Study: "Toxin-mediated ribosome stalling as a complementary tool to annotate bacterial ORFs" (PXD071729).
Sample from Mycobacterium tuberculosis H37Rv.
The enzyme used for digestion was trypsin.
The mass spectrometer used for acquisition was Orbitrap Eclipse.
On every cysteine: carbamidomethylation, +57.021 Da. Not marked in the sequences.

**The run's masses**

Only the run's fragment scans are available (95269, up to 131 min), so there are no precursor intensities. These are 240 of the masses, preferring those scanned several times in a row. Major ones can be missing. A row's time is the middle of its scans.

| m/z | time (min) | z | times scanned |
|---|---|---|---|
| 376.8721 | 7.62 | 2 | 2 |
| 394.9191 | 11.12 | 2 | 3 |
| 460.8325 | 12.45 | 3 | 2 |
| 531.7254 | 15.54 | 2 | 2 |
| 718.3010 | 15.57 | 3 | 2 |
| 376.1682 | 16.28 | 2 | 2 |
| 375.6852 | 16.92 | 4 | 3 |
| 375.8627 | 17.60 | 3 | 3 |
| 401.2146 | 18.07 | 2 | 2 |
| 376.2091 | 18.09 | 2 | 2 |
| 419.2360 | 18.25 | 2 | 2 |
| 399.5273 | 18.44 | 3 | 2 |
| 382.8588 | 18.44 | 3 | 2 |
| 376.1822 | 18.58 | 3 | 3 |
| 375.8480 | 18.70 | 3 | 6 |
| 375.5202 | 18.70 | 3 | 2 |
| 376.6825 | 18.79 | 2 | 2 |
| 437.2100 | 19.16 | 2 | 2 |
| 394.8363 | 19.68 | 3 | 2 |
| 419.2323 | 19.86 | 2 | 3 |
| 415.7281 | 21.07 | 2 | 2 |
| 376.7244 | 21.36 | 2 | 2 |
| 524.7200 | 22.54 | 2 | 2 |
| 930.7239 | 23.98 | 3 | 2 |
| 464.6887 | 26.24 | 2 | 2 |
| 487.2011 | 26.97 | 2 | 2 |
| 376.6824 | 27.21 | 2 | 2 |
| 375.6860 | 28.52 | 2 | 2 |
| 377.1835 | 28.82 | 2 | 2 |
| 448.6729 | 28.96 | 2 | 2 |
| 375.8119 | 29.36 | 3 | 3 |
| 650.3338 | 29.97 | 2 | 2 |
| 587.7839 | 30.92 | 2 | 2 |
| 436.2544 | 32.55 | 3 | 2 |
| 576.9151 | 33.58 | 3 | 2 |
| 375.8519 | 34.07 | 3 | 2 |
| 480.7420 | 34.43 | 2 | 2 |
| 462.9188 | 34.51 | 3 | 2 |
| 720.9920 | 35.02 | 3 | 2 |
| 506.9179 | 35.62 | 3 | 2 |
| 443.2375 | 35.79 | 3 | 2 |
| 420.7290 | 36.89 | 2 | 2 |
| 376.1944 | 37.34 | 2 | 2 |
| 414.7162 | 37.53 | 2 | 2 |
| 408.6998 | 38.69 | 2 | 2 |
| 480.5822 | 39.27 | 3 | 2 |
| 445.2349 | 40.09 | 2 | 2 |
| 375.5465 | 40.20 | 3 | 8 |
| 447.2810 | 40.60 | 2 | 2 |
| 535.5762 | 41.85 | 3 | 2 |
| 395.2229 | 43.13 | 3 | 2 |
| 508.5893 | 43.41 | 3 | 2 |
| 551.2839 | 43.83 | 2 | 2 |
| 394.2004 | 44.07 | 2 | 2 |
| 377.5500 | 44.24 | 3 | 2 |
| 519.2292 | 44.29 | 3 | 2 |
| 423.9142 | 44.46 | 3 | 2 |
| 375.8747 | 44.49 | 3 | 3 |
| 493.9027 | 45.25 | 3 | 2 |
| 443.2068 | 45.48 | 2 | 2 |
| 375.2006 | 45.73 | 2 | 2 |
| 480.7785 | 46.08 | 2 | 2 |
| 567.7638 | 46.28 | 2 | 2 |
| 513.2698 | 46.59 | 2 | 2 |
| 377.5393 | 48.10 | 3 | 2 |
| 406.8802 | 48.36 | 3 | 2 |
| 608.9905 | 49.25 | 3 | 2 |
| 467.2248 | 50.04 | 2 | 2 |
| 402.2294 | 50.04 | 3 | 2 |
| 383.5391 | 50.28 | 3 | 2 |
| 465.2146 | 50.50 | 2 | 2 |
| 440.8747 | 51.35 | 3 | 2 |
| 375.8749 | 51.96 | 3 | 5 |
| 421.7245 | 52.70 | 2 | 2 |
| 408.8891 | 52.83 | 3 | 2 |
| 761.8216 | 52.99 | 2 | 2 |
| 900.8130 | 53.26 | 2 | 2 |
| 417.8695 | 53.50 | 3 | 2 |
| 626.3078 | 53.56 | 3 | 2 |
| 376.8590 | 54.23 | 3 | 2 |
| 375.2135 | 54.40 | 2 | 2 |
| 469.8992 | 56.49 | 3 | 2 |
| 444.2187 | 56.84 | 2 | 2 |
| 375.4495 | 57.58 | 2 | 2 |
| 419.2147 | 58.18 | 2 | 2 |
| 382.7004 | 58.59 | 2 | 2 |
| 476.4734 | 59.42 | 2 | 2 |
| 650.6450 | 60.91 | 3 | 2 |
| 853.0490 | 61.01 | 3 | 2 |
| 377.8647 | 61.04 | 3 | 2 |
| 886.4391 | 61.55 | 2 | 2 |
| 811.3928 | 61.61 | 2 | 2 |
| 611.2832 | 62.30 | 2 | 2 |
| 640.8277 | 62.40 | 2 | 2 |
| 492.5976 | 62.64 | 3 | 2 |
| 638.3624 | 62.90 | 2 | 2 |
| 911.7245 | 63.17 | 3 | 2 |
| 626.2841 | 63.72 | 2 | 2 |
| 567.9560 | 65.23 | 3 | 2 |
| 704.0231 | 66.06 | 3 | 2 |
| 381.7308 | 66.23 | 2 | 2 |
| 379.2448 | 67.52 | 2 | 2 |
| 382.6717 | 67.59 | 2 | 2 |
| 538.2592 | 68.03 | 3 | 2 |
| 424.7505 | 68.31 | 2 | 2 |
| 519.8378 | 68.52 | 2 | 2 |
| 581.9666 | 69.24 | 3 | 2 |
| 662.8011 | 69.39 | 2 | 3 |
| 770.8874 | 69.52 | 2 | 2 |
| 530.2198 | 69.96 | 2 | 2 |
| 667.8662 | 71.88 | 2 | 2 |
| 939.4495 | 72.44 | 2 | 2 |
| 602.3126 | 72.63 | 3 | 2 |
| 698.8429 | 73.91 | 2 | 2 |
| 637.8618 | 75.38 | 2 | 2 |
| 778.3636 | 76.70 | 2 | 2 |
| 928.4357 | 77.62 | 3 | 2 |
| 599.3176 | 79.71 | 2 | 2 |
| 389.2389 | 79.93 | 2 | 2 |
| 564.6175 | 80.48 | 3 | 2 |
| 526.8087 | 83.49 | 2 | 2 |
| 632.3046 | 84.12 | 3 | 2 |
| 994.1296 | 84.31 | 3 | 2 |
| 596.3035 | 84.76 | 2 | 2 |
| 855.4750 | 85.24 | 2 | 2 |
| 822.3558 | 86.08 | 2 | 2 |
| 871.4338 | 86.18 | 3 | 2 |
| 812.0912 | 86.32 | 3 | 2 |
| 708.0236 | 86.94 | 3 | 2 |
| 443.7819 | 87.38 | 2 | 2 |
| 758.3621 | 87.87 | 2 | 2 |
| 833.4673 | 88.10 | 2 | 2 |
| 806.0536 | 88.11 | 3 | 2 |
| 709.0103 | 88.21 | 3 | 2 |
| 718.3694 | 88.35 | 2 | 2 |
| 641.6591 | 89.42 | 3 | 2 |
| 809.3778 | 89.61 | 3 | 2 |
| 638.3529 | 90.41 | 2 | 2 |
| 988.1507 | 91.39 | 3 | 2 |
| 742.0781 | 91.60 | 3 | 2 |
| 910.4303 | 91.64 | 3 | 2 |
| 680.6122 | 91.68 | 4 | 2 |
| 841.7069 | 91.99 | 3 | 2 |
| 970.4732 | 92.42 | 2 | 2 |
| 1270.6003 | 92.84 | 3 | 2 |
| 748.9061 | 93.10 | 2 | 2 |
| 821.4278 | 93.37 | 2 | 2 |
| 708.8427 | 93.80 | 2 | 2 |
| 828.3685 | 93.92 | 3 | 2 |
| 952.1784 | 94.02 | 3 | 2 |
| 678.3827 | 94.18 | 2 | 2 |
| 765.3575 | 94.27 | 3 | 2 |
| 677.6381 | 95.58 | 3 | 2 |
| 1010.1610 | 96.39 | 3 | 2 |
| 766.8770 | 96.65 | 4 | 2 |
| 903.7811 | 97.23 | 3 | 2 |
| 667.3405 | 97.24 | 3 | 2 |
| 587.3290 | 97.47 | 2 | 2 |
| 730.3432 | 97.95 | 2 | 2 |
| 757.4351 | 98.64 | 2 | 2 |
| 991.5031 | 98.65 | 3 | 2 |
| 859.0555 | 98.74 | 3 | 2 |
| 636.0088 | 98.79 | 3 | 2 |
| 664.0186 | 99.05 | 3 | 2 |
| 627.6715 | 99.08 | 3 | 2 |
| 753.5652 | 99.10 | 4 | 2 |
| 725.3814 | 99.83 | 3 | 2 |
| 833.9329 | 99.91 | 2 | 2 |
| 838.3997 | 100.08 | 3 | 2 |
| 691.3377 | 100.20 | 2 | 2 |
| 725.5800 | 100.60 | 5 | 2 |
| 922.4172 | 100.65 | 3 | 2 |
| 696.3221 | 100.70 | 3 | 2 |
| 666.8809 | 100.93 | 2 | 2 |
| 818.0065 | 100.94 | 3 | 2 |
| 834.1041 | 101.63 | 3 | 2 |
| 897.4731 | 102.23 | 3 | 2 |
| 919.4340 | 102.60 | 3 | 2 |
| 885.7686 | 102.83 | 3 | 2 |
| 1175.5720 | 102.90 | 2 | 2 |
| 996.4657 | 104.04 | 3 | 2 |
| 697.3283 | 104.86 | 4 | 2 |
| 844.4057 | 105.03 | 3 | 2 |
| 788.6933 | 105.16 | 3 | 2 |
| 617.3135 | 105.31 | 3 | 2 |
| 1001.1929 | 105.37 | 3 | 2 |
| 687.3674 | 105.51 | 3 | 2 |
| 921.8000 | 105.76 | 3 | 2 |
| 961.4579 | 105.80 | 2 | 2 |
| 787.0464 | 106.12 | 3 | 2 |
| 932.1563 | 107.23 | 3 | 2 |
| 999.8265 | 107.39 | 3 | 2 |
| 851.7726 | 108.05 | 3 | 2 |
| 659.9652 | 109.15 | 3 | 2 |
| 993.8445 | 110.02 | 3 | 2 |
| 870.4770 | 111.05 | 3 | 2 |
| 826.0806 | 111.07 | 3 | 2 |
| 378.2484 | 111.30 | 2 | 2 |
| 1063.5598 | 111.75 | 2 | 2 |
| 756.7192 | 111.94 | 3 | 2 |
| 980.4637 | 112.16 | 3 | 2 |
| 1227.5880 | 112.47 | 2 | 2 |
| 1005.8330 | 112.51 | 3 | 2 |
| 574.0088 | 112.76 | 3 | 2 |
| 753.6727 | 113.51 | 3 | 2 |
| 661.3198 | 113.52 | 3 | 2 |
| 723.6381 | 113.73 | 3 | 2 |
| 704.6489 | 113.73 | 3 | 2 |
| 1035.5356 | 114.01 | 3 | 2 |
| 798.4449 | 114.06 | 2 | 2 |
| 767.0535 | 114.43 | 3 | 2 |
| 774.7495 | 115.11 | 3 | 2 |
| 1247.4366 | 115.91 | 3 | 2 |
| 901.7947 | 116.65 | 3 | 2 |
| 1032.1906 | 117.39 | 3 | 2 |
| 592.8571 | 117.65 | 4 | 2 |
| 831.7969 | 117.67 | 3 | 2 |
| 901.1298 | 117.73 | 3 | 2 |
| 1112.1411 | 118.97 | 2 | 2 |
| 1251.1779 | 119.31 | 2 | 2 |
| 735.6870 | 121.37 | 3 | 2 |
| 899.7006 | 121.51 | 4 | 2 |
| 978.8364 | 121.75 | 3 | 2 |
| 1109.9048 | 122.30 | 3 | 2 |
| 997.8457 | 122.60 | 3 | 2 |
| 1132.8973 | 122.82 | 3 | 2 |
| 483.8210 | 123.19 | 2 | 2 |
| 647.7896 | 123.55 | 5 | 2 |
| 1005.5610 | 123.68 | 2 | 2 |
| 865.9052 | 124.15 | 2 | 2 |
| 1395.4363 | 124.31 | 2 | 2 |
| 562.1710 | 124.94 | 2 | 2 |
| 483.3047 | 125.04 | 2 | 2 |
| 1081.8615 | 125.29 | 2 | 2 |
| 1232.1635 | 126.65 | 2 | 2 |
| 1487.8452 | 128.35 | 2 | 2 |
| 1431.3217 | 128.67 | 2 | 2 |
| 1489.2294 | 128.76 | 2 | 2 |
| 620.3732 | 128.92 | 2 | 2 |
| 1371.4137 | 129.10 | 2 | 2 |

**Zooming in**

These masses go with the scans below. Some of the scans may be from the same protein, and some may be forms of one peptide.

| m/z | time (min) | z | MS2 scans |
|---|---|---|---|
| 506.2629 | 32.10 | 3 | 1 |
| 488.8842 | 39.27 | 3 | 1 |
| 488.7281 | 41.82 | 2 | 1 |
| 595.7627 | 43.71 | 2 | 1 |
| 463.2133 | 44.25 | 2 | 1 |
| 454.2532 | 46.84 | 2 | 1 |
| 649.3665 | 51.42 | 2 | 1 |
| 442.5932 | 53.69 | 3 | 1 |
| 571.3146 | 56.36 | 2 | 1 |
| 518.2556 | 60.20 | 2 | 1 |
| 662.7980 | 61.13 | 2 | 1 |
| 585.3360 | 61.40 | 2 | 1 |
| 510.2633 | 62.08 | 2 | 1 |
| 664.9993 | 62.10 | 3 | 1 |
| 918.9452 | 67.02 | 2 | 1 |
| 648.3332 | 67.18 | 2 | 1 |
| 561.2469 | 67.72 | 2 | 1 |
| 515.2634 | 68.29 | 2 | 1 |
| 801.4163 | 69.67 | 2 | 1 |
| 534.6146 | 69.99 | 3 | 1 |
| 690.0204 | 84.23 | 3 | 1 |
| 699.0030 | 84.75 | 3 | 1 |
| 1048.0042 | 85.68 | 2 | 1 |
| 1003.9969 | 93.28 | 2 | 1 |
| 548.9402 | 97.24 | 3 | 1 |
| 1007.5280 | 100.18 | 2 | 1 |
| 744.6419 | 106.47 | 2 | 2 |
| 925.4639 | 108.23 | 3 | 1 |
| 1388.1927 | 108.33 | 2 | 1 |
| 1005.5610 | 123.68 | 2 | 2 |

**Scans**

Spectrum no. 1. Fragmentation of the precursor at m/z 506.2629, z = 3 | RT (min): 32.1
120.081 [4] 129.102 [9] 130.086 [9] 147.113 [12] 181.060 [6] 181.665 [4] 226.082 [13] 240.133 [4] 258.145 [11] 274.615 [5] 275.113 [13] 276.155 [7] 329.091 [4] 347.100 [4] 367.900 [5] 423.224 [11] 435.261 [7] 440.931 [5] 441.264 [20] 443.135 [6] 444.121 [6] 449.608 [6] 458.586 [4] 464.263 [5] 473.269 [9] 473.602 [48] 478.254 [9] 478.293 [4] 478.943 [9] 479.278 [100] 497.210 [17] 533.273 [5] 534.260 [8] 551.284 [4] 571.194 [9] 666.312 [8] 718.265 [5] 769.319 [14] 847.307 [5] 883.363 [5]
Best hit: no peptide assigned

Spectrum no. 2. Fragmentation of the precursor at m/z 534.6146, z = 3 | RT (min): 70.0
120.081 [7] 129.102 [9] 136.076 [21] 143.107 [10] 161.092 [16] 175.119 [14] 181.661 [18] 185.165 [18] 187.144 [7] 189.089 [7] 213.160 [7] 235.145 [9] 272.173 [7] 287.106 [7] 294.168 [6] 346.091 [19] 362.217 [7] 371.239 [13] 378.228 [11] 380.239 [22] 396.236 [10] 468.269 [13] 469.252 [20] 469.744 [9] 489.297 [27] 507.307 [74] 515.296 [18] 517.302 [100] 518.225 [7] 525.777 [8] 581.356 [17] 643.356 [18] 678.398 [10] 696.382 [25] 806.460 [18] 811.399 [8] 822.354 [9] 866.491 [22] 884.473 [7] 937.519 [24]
Best hit: VLPASFDTQGAGSVPR [0.90]
Protein: Putative diacyglycerol O-acyltransferase Rv2484c (Rv2484c, P9WKB3)
What each peak is: F immonium (120.081); y1 (175.119); a2 (185.165); b2 (213.160); y2 (272.173); y3 (371.239); y5 (515.296); y7 (643.356)
Further peaks fit a co-eluting peptide: TSDDDMAGLDLGHVR, charge 3, m/z 534.58; its peaks: b2 (189.089); y4 (468.269); y5 (581.356); y6 (696.382); y8 (866.491); y9 (937.519)

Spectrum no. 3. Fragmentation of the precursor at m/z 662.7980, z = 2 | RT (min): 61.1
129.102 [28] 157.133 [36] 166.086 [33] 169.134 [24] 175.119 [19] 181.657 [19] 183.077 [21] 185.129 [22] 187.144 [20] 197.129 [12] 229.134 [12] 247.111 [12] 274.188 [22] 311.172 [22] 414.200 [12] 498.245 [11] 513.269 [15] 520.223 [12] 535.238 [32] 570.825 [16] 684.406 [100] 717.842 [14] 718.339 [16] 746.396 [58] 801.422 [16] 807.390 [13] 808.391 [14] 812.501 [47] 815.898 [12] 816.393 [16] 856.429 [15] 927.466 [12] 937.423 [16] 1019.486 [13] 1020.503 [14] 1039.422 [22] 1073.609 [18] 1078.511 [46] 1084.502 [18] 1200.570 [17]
Best hit: ALTPDYEPMCK [0.90]
Protein: Uncharacterized monooxygenase Rv0892 (Rv0892, P9WNG1)
What each peak is: y1-H2O (129.102); a2 (157.133); b2 (185.129); y8++ (520.223); y4 (535.238); y8 (1039.422)
Further peaks fit a co-eluting peptide: ALDNVKPALEVR, charge 2, m/z 662.88; its peaks: y1 (175.119); y2 (274.188); b4 (414.200); b5 (513.269); y6 (684.406); y7 (812.501)

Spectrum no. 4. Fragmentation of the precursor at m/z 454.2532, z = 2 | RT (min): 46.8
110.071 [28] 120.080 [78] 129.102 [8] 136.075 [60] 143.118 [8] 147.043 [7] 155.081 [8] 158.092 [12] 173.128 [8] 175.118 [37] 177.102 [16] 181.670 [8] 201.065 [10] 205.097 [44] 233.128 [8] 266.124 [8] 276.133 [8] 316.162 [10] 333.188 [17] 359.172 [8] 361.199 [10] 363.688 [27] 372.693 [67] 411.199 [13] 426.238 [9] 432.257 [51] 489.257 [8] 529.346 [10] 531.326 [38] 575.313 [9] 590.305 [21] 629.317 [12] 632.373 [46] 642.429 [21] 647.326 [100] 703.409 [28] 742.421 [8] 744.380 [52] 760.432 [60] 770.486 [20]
Best hit: FGATVVSAR [0.99]
Protein: Uncharacterized monooxygenase Rv0892 (Rv0892, P9WNG1)
What each peak is: F immonium (120.080); y1-NH3 (158.092); y1 (175.118); a2 (177.102); b2 (205.097); b3 (276.133); y3-NH3 (316.162); y3 (333.188); b4-H2O (359.172); y4 (432.257); y5 (531.326); b6 (575.313); y6 (632.373); y7 (703.409); y8-H2O (742.421); y8 (760.432)
Further peaks fit a co-eluting peptide: YPGTQWR, charge 2, m/z 454.23; its peaks: y2 (361.199); y3 (489.257); y4 (590.305); y5 (647.326); y6 (744.380)

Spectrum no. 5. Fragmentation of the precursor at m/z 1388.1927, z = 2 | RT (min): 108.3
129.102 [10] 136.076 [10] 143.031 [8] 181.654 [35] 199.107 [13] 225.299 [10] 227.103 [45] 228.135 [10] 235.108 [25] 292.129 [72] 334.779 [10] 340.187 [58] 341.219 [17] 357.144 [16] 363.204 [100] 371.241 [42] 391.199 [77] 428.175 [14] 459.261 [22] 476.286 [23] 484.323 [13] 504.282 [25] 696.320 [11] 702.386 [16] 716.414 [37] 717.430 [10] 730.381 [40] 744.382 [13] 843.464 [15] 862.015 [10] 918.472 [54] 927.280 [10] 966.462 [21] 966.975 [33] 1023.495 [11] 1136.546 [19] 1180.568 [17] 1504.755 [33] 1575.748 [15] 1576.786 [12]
Best hit: YAGVIPELPSGDAPVQFDSDMTLPVR isolated at M+1 [0.90]
Protein: Phenolphthiocerol/phthiocerol polyketide synthase subunit E (ppsE, P9WQE1)
What each peak is: Y immonium (136.076); int PE-CO (199.107); int PE (227.103); int VQ (228.135); b2 (235.108); b3 (292.129); int IPE (340.187); int AGVI (341.219); a4 (363.204); y3 (371.241); b4 (391.199); int PSGDA (428.175); a5 (476.286); y4 (484.323); b5 (504.282); a7 (702.386); y6 (716.414); b7 (730.381); b8 (843.464); y8 (918.472); y18++ (966.462); y10 (1180.568); y13 (1504.755)

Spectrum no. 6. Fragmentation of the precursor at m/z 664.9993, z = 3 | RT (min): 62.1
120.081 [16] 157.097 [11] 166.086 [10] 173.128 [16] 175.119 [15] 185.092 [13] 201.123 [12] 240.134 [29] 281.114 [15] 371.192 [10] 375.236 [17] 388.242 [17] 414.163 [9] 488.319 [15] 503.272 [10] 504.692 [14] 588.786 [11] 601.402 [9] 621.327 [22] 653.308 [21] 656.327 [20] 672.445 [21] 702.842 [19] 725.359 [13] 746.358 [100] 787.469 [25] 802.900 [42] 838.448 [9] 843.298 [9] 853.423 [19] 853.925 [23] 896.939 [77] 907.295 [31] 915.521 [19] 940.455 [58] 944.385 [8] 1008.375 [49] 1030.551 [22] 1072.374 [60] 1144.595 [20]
Best hit: LSSTLSVEQTSELDDGRR [0.99]
Protein: Phenolphthiocerol/phthiocerol polyketide synthase subunit E (ppsE, P9WQE1)
What each peak is: a2 (173.128); y1 (175.119); b2 (201.123); b4-H2O (371.192); y3 (388.242); y4 (503.272); y10++ (588.786); y11++ (653.308); y12++ (702.842); y13++ (746.358); y14++ (802.900); y15++ (853.423); y15++ isotope (853.925); y16++ (896.939); y17++ (940.455)

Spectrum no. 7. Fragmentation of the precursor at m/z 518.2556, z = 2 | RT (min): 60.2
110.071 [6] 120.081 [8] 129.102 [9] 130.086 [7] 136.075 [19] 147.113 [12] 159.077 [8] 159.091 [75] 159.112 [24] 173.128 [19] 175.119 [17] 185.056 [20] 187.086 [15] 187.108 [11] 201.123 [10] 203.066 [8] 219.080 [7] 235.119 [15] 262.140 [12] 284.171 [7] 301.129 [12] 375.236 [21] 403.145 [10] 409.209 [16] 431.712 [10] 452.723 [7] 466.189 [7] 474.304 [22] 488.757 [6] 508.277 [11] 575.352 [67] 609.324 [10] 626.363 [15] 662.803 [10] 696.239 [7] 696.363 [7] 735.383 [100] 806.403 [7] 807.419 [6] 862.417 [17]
Best hit: GGWCTVTVR [0.99]
Protein: Putative diacyglycerol O-acyltransferase Rv2484c (Rv2484c, P9WKB3)
What each peak is: W immonium (159.091); int TV-CO (173.128); y1 (175.119); int TV (201.123); b3 (301.129); y3 (375.236); y7-NH3++ (452.723); y4 (474.304); y5 (575.352); y6 (735.383)
Further peaks fit a co-eluting peptide: DDPHACYSTVFDK, charge 3, m/z 518.89; its peaks: y1 (147.113); y2 (262.140); y3 (409.209); y4 (508.277); y5 (609.324); b6 (696.239)

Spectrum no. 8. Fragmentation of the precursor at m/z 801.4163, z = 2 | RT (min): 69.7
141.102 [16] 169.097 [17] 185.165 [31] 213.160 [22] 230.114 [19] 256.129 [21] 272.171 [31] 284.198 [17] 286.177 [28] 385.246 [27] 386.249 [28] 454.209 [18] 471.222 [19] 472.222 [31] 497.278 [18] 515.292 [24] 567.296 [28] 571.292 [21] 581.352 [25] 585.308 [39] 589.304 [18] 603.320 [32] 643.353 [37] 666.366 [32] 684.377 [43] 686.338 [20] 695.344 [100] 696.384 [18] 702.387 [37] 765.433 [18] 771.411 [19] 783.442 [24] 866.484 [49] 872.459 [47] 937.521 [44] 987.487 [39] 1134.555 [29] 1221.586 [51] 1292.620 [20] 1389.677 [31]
Same neutral mass as scan 2, in a different charge state and at about the same time. The peaks in common include scan 2's b2, y2, y5 and y7.
Best hit: VLPASFDTQGAGSVPR [0.99]
Protein: Putative diacyglycerol O-acyltransferase Rv2484c (Rv2484c, P9WKB3)
What each peak is: int PA-CO (141.102); int PA (169.097); a2 (185.165); b2 (213.160); int TQ (230.114); int PAS (256.129); y2 (272.171); y5 (515.292); y7 (643.353); y14-H2O++ (686.338); y14++ (695.344); y8 (771.411); y9 (872.459); y10 (987.487); y11 (1134.555); y12 (1221.586); y13 (1292.620); y14 (1389.677)
Further peaks fit a co-eluting peptide: TSDDDMAGLDLGHVR, charge 2, m/z 801.37; its peaks: y5 (581.352); y6 (696.384); y8 (866.484); y9 (937.521)

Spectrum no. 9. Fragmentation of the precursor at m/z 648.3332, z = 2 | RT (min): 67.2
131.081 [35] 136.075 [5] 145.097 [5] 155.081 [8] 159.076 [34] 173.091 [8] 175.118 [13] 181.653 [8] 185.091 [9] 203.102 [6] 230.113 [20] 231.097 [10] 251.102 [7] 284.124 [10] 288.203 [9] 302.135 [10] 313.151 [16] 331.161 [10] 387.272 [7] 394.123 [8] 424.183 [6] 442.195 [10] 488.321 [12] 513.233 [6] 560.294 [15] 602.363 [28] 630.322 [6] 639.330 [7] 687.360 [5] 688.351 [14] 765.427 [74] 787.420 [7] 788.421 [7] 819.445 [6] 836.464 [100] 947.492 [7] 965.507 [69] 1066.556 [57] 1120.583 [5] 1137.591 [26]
Best hit: SAATEAYNTVLR [0.99]
Protein: Uncharacterized monooxygenase Rv0892 (Rv0892, P9WNG1)
What each peak is: a2 (131.081); Y immonium (136.075); int AT-CO (145.097); int AT-H2O (155.081); b2 (159.076); int AT (173.091); y1 (175.118); int TE-CO (203.102); b3 (230.113); int TE (231.097); int ATE-H2O (284.124); y2 (288.203); int ATE (302.135); b4-H2O (313.151); b4 (331.161); y3 (387.272); b5-H2O (442.195); y4 (488.321); b6-H2O (513.233); y10-H2O++ (560.294); y5 (602.363); precursor-H2O++ (639.330); y6 (765.427); y7-NH3 (819.445); y7 (836.464); y8-H2O (947.492); y8 (965.507); y9 (1066.556); y10 (1137.591)

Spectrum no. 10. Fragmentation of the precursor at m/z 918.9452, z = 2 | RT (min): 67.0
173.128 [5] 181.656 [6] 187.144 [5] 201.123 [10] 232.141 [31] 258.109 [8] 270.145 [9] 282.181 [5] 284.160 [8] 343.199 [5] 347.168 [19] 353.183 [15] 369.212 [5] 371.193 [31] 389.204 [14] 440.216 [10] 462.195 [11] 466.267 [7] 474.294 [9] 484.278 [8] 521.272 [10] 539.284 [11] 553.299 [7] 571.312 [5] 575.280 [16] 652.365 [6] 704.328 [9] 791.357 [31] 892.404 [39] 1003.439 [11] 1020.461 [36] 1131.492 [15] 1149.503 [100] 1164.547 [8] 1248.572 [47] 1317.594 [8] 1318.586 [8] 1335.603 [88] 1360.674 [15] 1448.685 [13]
Compared with scan 6, this peptide measures about 156.10 Da lighter. The peaks in common include scan 6's b2. Shifted by that mass: that scan's y3 to 232.141 (y2 here), y4 to 347.168 (y3 here).
Best hit: LSSTLSVEQTSELDDGR [0.99]
Protein: Phenolphthiocerol/phthiocerol polyketide synthase subunit E (ppsE, P9WQE1)
What each peak is: a2 (173.128); b2 (201.123); y2 (232.141); int EQ (258.109); b3-H2O (270.145); y3 (347.168); b4-H2O (371.193); b4 (389.204); y4 (462.195); b5-H2O (484.278); b6-H2O (571.312); y5 (575.280); y6 (704.328); y7 (791.357); y8 (892.404); y9-NH3 (1003.439); y9 (1020.461); y10-H2O (1131.492); y10 (1149.503); y11 (1248.572); y12-H2O (1317.594); y12-NH3 (1318.586); y12 (1335.603); y13 (1448.685)

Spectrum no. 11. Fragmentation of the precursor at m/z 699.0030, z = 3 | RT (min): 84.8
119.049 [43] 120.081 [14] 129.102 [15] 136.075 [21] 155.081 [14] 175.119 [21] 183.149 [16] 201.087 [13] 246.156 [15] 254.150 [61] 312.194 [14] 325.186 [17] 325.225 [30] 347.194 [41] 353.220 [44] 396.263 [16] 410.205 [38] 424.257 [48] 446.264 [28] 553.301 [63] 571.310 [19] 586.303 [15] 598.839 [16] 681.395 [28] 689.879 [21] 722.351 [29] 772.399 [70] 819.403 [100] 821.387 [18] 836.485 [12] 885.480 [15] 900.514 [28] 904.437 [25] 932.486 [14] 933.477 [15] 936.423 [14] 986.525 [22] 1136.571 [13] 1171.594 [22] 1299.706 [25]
Best hit: AEAELYDSGVQLPPTYDAR [0.90]
Protein: Putative non-heme bromoperoxidase BpoC (bpoC, P9WNH1)
What each peak is: Y immonium (136.075); y1 (175.119); b2 (201.087); y2 (246.156); y7++ (410.205); y10-H2O++ (571.310); y6 (722.351); y7 (819.403); y8 (932.486)

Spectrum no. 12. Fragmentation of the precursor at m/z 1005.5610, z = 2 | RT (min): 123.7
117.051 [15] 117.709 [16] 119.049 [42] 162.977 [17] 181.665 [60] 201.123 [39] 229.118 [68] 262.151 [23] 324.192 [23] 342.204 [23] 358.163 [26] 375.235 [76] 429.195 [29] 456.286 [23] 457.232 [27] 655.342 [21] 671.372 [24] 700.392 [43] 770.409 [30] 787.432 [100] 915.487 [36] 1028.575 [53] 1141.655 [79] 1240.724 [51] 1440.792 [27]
Best hit: EVLDLAEVILQSPLDISR [0.99]
Protein: Putative diacyglycerol O-acyltransferase Rv2484c (Rv2484c, P9WKB3)
What each peak is: a2 (201.123); b2 (229.118); y2 (262.151); b3-H2O (324.192); b3 (342.204); y3 (375.235); int DLAE (429.195); b4 (457.232); y6 (700.392); y7-NH3 (770.409); y7 (787.432); y8 (915.487); y9 (1028.575); y10 (1141.655); y11 (1240.724); y13 (1440.792)

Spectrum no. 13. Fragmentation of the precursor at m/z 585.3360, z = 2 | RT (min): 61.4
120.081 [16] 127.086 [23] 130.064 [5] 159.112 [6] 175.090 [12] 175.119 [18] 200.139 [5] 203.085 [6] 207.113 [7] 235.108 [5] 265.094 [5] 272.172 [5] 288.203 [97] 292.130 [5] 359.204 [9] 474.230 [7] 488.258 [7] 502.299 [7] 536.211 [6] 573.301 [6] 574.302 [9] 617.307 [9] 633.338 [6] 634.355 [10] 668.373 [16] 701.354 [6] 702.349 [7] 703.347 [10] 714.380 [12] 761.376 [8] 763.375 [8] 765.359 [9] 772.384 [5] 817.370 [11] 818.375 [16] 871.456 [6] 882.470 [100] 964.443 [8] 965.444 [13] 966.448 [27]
Best hit: SVLRPDVDLR [0.90]
Protein: Phenolphthiocerol/phthiocerol polyketide synthase subunit E (ppsE, P9WQE1)
What each peak is: a2 (159.112); y1 (175.119); y2 (288.203); y4 (502.299); b6 (668.373); y6 (714.380); b8 (882.470)
Further peaks fit a co-eluting peptide: AMFDEVDSPR, charge 2, m/z 583.76; its peaks: b2 (203.085); y2 (272.172); y3 (359.204); y4 (474.230); y5 (573.301); y7 (817.370); y8 (964.443)

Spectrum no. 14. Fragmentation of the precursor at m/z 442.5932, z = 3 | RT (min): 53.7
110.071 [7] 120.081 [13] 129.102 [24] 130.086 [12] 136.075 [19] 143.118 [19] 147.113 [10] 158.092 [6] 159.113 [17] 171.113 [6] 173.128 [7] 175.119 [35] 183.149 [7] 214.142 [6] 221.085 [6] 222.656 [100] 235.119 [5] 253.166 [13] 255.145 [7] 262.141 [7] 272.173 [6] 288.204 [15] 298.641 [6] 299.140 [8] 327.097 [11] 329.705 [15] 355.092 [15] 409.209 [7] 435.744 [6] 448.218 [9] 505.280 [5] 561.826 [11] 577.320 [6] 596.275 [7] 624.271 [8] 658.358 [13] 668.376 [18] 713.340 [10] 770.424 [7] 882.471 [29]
Compared with scan 13, this peptide measures about 156.10 Da heavier. The peaks in common include scan 13's b6, b8 and y1.
Best hit: SVLRPDVDLRR [0.90]
Protein: Phenolphthiocerol/phthiocerol polyketide synthase subunit E (ppsE, P9WQE1)
What each peak is: y1-NH3 (158.092); a2 (159.113); y1 (175.119); y3-NH3++ (214.142); y3++ (222.656); y5++ (329.705); y7++ (435.744); y8-NH3++ (505.280); y9-NH3++ (561.826); b6 (668.376); b8 (882.471)

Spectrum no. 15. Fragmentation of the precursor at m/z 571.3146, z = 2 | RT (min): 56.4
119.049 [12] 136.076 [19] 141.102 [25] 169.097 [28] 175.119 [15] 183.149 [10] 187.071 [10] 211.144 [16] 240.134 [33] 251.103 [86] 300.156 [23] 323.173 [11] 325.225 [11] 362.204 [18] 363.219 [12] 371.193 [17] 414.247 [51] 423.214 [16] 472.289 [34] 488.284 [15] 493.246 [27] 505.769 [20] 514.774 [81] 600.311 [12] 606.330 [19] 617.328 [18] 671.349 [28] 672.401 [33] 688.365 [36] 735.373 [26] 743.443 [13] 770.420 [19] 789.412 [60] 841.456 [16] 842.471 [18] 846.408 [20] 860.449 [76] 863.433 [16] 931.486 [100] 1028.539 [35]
Best hit: IPAATAEALER [0.99]
Protein: Phenolphthiocerol/phthiocerol polyketide synthase subunit E (ppsE, P9WQE1)
What each peak is: int PA-CO (141.102); int PA (169.097); y1 (175.119); a2 (183.149); b2 (211.144); int PAA (240.134); y4 (488.284); y10-H2O++ (505.769); y10++ (514.774); y5 (617.328); y6 (688.365); y7 (789.412); y8 (860.449); y9 (931.486); y10 (1028.539)
Further peaks fit a co-eluting peptide: DALAVAADPAAR, charge 2, m/z 570.80; its peaks: b2 (187.071); b3 (300.156); b4 (371.193); y4 (414.247); y6 (600.311); y7 (671.349); y8 (770.420); y9 (841.456)

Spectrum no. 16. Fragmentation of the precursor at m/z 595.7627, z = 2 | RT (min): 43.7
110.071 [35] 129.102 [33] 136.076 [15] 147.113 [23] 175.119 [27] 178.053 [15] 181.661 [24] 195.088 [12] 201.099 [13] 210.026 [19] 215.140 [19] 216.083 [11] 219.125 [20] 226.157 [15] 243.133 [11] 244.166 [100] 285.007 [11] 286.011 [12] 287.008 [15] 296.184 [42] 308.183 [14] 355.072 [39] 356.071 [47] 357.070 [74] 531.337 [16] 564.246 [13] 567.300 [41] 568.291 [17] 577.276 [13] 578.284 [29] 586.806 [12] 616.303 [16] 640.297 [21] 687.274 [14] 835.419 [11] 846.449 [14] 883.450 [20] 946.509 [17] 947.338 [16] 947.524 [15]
Best hit: HGEFDTMEPK [0.65]
Protein: Uncharacterized monooxygenase Rv0892 (Rv0892, P9WNG1), if the peptide is right
What each peak is: H immonium (110.071); y1-H2O (129.102); y1 (147.113); b2 (195.088); y2-H2O (226.157); y2 (244.166); b6 (687.274)

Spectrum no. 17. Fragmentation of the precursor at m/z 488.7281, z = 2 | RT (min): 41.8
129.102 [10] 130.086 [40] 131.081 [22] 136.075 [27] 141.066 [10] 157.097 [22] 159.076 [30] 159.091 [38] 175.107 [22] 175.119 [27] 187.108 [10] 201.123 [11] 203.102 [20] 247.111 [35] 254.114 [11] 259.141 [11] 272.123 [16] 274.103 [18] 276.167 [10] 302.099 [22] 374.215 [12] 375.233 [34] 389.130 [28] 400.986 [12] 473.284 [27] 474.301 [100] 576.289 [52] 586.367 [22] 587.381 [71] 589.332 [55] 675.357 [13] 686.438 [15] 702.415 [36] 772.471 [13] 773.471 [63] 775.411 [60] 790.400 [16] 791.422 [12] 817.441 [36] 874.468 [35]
Best hit: ADDVGGTWR [0.98]
Protein: Uncharacterized monooxygenase Rv0892 (Rv0892, P9WNG1)
What each peak is: a2 (159.076); W immonium (159.091); y1 (175.119); a3 (274.103); b3 (302.099); y5 (576.289); y6 (675.357)
Further peaks fit a co-eluting peptide: TGDDIVVTR, charge 2, m/z 488.26; its peaks: y2 (276.167); y3 (375.233); b4 (389.130); y4 (474.301); y6 (702.415); y7 (817.441); y8 (874.468)

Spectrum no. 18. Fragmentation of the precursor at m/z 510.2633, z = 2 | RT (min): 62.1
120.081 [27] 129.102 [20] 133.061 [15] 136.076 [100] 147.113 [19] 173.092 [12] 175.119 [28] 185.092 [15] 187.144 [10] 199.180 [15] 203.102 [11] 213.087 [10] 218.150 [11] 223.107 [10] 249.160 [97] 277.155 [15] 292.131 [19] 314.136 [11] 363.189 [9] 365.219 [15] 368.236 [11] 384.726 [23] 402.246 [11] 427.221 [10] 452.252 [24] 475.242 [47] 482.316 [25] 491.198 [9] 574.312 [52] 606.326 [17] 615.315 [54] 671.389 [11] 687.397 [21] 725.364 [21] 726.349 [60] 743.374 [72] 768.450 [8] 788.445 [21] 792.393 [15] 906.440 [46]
Best hit: LYQYSFAK [0.99]
Protein: Uncharacterized monooxygenase Rv0892 (Rv0892, P9WNG1)
What each peak is: F immonium (120.081); y1-H2O (129.102); Y immonium (136.076); y1 (147.113); y2 (218.150); a2 (249.160); b2 (277.155); int YQ (292.131); y6-H2O++ (363.189); y3 (365.219); y4 (452.252); y5 (615.315); y6-H2O (725.364); y6-NH3 (726.349); y6 (743.374); y7 (906.440)

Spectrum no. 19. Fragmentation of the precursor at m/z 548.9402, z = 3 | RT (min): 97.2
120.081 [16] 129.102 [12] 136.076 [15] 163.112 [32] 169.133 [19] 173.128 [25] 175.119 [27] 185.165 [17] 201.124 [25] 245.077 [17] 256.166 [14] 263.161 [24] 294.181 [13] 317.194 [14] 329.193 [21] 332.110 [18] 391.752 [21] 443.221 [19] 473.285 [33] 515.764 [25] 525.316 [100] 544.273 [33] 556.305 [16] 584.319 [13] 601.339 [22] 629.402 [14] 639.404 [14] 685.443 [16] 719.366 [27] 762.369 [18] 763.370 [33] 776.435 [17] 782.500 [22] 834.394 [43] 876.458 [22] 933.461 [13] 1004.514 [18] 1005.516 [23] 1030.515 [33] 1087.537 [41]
Best hit: LSDELGPVDYLMHR [0.99]
Protein: Putative diacyglycerol O-acyltransferase Rv2484c (Rv2484c, P9WKB3)
What each peak is: Y immonium (136.076); a2 (173.128); y1 (175.119); b2 (201.124); int SDE (332.110); y3 (443.221); y8++ (515.764); y9++ (544.273); y4 (556.305); y5 (719.366); y6 (834.394); y7 (933.461); y8 (1030.515); y9 (1087.537)

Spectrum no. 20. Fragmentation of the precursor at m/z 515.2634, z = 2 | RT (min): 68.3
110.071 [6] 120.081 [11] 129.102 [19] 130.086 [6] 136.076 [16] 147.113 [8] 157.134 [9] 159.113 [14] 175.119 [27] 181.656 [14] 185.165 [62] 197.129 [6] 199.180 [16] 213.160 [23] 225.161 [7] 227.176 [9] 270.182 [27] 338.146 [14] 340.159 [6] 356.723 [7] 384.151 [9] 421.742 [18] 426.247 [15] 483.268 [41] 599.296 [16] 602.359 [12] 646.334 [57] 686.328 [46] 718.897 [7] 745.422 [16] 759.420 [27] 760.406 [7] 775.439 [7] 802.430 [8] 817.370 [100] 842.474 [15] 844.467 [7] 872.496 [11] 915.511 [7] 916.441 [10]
Best hit: LVMSGGFYR [0.99]
Protein: Uncharacterized monooxygenase Rv0892 (Rv0892, P9WNG1)
What each peak is: F immonium (120.081); Y immonium (136.076); y1 (175.119); a2 (185.165); b2 (213.160); y5 (599.296); y6 (686.328); y7 (817.370); y8 (916.441)

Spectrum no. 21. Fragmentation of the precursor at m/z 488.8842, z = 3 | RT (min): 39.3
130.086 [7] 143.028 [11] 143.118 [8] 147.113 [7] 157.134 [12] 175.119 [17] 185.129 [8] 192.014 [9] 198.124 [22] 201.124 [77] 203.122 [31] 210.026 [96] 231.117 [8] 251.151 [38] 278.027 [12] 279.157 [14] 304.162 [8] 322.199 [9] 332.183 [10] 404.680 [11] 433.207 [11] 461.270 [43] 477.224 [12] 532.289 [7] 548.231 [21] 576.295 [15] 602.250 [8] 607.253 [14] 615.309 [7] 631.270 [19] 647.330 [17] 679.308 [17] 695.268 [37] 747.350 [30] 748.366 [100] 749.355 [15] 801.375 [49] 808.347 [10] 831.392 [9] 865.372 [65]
Best hit: ADDRISEAGMEDR [0.60]
Protein: Sulfate adenylyltransferase subunit 2 (cysD, P9WIK1), if the peptide is right
What each peak is: y1 (175.119); y5 (607.253); y11-NH3++ (631.270)
Further peaks fit a co-eluting peptide: IGIM[Oxidation]DEER, charge 2, m/z 489.73; its peaks: y2 (304.162); y3 (433.207); y4 (548.231); y5 (695.268); y6 (808.347); y7 (865.372)

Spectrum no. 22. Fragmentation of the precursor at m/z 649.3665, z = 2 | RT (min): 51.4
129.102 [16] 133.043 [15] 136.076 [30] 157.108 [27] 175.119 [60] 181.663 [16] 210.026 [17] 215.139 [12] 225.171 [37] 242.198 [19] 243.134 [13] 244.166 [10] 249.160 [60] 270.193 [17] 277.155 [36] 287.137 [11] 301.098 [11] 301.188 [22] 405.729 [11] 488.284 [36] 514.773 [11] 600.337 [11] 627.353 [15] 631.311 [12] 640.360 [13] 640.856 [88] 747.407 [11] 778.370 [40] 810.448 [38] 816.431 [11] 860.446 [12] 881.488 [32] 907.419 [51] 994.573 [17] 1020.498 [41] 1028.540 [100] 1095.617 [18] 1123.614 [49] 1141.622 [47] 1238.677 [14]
Against scan 15, this peptide measures about 156.10 Da heavier. Recurring here: scan 15's y1, y4, y8, y10 and y10++.
Best hit: RIPAATAEALER [0.99]
Protein: Phenolphthiocerol/phthiocerol polyketide synthase subunit E (ppsE, P9WQE1)
What each peak is: y1-H2O (157.108); y1 (175.119); int LE-CO (215.139); a2 (242.198); int LE (243.134); b2 (270.193); y2-NH3 (287.137); b8++ (405.729); y4 (488.284); y10++ (514.773); precursor-H2O++ (640.360); precursor-NH3++ (640.856); b8 (810.448); y8 (860.446); b9 (881.488); b10 (994.573); y10 (1028.540); a11 (1095.617); b11 (1123.614); y11 (1141.622)

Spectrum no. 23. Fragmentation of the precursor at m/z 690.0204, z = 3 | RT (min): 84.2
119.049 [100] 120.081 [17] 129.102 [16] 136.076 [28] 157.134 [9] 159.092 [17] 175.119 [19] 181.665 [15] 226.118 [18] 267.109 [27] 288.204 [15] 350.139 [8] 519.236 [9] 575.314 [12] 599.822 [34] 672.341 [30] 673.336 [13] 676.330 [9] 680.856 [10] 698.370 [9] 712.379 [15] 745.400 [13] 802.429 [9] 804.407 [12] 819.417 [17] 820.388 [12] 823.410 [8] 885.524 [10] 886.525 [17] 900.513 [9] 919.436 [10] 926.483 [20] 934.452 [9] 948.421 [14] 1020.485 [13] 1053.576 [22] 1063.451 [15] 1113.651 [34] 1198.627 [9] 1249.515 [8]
Best hit: [Acetyl]-TSDVTVGPAPGQYQLSHLR [0.60]
Protein: Sulfate adenylyltransferase subunit 2 (cysD, P9WIK1), if the peptide is right
What each peak is: Y immonium (136.076); y1 (175.119); y2 (288.204); y10++ (599.822); y13++ (712.379); y10 (1198.627)

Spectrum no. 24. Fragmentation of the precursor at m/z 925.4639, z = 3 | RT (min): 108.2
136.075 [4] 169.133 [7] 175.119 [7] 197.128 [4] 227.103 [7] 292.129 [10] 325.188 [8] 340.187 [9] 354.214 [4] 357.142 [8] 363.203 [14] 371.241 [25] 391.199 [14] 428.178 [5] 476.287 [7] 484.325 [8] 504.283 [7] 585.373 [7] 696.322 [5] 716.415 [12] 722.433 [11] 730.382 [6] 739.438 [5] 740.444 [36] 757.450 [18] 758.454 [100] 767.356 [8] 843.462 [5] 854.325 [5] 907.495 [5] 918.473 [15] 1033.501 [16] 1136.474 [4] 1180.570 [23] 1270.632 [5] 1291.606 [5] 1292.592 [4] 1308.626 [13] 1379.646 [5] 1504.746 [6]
Best hit: YAGVIPELPSGDAPVQFDSDMTLPVR [0.99]
Protein: Phenolphthiocerol/phthiocerol polyketide synthase subunit E (ppsE, P9WQE1)
What each peak is: Y immonium (136.075); int PV-CO (169.133); y1 (175.119); int PV (197.128); int PE (227.103); b3 (292.129); int PVQ (325.188); int IPE (340.187); y3-NH3 (354.214); int PSGD (357.142); a4 (363.203); y3 (371.241); b4 (391.199); int PSGDA (428.178); a5 (476.287); y4 (484.325); b5 (504.283); y5 (585.373); y6 (716.415); b7 (730.382); b8 (843.462); y8 (918.473); y9 (1033.501); y10 (1180.570); b13 (1270.632); y11-NH3 (1291.606); y11 (1308.626); y13 (1504.746)

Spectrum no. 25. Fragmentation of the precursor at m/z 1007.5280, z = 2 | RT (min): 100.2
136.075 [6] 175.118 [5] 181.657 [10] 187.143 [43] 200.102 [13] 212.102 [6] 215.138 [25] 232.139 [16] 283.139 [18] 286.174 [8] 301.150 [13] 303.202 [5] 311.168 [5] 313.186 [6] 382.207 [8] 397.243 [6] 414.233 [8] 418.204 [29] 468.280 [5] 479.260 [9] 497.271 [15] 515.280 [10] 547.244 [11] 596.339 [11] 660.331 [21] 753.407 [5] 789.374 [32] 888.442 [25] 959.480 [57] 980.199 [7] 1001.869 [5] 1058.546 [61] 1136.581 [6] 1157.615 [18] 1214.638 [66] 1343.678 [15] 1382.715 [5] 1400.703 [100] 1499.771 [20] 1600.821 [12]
Best hit: TIAQTVGEGVVAVELEGEGR [0.99]
Protein: Phenolphthiocerol/phthiocerol polyketide synthase subunit E (ppsE, P9WQE1)
What each peak is: y1 (175.118); a2 (187.143); int AQ (200.102); b2 (215.138); y2 (232.139); int AQT-H2O (283.139); b3 (286.174); int AQT (301.150); int IAQ (313.186); b4 (414.233); y4 (418.204); b5-H2O (497.271); b5 (515.280); y5 (547.244); b6-H2O (596.339); y6 (660.331); y7 (789.374); y8 (888.442); y9 (959.480); y10 (1058.546); y11 (1157.615); y12 (1214.638); y13 (1343.678); y14 (1400.703); y15 (1499.771); y16 (1600.821)

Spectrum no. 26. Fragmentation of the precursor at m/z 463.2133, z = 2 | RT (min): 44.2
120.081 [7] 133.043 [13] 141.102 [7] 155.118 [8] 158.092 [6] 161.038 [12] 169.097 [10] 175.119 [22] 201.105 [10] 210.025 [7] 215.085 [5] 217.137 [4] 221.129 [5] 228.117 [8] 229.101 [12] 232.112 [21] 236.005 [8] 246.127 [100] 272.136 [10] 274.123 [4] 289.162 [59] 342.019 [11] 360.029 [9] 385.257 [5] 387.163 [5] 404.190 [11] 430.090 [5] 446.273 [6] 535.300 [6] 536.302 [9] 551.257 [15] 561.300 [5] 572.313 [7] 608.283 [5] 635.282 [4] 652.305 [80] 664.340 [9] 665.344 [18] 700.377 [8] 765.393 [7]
Best hit: CITFDNR [0.99]
Protein: Putative non-heme bromoperoxidase BpoC (bpoC, P9WNH1)
What each peak is: F immonium (120.081); a1 (133.043); y1-NH3 (158.092); y1 (175.119); a2 (246.127); y2-NH3 (272.136); b2 (274.123); y2 (289.162); y3-NH3 (387.163); y3 (404.190); y4 (551.257); y5-NH3 (635.282); y5 (652.305); y6 (765.393)

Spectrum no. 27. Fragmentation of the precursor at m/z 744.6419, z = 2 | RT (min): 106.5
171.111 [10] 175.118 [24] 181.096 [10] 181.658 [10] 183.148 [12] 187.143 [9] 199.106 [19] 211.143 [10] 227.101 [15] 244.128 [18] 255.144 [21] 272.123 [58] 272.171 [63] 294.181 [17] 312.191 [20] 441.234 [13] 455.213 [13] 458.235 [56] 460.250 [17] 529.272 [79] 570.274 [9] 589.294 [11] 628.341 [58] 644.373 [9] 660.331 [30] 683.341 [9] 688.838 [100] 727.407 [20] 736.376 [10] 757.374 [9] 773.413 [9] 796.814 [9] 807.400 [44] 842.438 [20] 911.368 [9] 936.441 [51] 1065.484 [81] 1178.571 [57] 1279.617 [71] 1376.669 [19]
Best hit: unassigned

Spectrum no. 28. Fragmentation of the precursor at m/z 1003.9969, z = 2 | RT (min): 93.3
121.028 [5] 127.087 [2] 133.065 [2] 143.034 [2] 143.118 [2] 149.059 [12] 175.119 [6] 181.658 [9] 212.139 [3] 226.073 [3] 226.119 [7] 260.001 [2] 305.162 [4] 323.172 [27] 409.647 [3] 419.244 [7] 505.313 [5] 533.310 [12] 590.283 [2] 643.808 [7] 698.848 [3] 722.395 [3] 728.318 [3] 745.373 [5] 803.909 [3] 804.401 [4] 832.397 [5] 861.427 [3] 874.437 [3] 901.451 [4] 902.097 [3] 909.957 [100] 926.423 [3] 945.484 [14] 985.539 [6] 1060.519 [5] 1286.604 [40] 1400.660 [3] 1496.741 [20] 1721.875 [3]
Best hit: STPPQPIPEDLSPNDLMR [0.99]
Protein: Putative diacyglycerol O-acyltransferase Rv2484c (Rv2484c, P9WKB3)
What each peak is: y1 (175.119); int PQ (226.119); int PPQ (323.172); y3 (419.244); int PPQPI (533.310); y11++ (643.808); y6 (745.373); y14-H2O++ (803.909); y14-NH3++ (804.401); y7 (832.397); y15++ (861.427); y16-NH3++ (901.451); y16++ (909.957); y8 (945.484); y9 (1060.519); y11 (1286.604); y13 (1496.741); y15 (1721.875)

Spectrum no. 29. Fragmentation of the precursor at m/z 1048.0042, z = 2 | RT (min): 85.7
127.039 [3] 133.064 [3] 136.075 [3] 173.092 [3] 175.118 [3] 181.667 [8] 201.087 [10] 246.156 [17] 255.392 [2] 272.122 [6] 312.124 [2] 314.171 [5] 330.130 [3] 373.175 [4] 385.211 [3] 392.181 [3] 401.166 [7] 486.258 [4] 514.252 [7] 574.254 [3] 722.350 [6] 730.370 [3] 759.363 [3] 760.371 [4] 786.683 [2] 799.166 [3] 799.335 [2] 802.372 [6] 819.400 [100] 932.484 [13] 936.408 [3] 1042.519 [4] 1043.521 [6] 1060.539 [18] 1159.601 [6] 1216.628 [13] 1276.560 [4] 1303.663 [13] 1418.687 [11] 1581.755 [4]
Same neutral mass as scan 11, in a different charge state. Recurring here: scan 11's b2, y1, y2, y6, y7 and y8.
Best hit: AEAELYDSGVQLPPTYDAR [0.99]
Protein: Putative non-heme bromoperoxidase BpoC (bpoC, P9WNH1)
What each peak is: Y immonium (136.075); a2 (173.092); y1 (175.118); b2 (201.087); y2 (246.156); b3 (272.122); int AEL (314.171); int EAE (330.130); int LYD (392.181); b4 (401.166); a5 (486.258); b5 (514.252); int PPTYD (574.254); y6 (722.350); y7-NH3 (802.372); y7 (819.400); y8 (932.484); y9-H2O (1042.519); y9-NH3 (1043.521); y9 (1060.539); y10 (1159.601); y11 (1216.628); y12 (1303.663); y13 (1418.687); y14 (1581.755)

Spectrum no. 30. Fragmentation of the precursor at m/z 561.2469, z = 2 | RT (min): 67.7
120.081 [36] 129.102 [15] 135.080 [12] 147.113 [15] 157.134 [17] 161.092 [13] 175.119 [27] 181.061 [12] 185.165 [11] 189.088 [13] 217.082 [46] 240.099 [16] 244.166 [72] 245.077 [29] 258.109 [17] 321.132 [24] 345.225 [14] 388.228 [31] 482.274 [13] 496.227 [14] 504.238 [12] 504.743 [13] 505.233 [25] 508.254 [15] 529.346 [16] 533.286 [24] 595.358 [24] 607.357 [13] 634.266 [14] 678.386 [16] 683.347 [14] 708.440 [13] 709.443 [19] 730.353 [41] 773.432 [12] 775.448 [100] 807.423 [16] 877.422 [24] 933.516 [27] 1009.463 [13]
Best hit: DEFGQWDPK [0.98]
Protein: Sulfate adenylyltransferase subunit 2 (cysD, P9WIK1)
What each peak is: F immonium (120.081); y1-H2O (129.102); y1 (147.113); a2 (217.082); y2 (244.166); b2 (245.077); y6 (730.353); y7 (877.422)

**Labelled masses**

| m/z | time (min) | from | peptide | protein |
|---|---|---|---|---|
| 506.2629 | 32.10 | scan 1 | not assigned | - |
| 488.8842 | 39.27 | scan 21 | ADDRISEAGMEDR (uncertain) | cysD, if the peptide is right |
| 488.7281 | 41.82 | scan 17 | ADDVGGTWR | Rv0892 |
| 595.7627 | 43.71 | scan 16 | HGEFDTMEPK (uncertain) | Rv0892, if the peptide is right |
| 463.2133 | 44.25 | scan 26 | CITFDNR | bpoC |
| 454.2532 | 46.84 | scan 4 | FGATVVSAR | Rv0892 |
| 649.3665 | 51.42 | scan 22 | RIPAATAEALER | ppsE |
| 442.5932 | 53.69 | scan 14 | SVLRPDVDLRR | ppsE |
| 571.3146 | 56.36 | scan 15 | IPAATAEALER | ppsE |
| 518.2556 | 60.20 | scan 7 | GGWCTVTVR | Rv2484c |
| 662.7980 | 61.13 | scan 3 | ALTPDYEPMCK | Rv0892 |
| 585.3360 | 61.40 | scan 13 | SVLRPDVDLR | ppsE |
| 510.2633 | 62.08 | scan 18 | LYQYSFAK | Rv0892 |
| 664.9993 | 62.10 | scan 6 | LSSTLSVEQTSELDDGRR | ppsE |
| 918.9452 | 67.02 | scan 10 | LSSTLSVEQTSELDDGR | ppsE |
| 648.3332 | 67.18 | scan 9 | SAATEAYNTVLR | Rv0892 |
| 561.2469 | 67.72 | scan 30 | DEFGQWDPK | cysD |
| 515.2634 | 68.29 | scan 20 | LVMSGGFYR | Rv0892 |
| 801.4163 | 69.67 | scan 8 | VLPASFDTQGAGSVPR | Rv2484c |
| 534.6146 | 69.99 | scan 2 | VLPASFDTQGAGSVPR | Rv2484c |
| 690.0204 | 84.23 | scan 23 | [Acetyl]-TSDVTVGPAPGQYQLSHLR (uncertain) | cysD, if the peptide is right |
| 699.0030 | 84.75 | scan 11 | AEAELYDSGVQLPPTYDAR | bpoC |
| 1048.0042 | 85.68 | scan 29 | AEAELYDSGVQLPPTYDAR | bpoC |
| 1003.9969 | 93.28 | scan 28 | STPPQPIPEDLSPNDLMR | Rv2484c |
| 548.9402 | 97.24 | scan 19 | LSDELGPVDYLMHR | Rv2484c |
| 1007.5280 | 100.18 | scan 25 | TIAQTVGEGVVAVELEGEGR | ppsE |
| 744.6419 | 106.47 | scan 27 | not assigned | - |
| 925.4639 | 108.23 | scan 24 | YAGVIPELPSGDAPVQFDSDMTLPVR | ppsE |
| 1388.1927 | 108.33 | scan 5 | YAGVIPELPSGDAPVQFDSDMTLPVR isolated at M+1 | ppsE |
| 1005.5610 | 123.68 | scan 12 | EVLDLAEVILQSPLDISR | Rv2484c |

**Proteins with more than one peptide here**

- Scans 2, 7, 8, 12, 19 and 28: 5 peptides of Putative diacyglycerol O-acyltransferase Rv2484c (Rv2484c, P9WKB3). These scans cover residues 10-23, 104-121, 171-188, 429-437 and 471-486 of its 491 residues.
- Scans 3, 4, 9, 17, 18 and 20: 6 peptides of Uncharacterized monooxygenase Rv0892 (Rv0892, P9WNG1). These scans cover residues 38-46, 61-68, 101-109, 275-285, 287-295 and 422-433 of its 495 residues. Scan 16 may belong here too.
- Scans 5, 6, 10, 13, 14, 15, 22, 24 and 25: 8 peptides of Phenolphthiocerol/phthiocerol polyketide synthase subunit E (ppsE, P9WQE1). These scans cover residues 1245-1262, 1279-1309, 1377-1402 and 1433-1444 of its 1488 residues.
- Scans 11, 26 and 29: 2 peptides of Putative non-heme bromoperoxidase BpoC (bpoC, P9WNH1). These scans cover residues 43-49 and 126-144 of its 262 residues.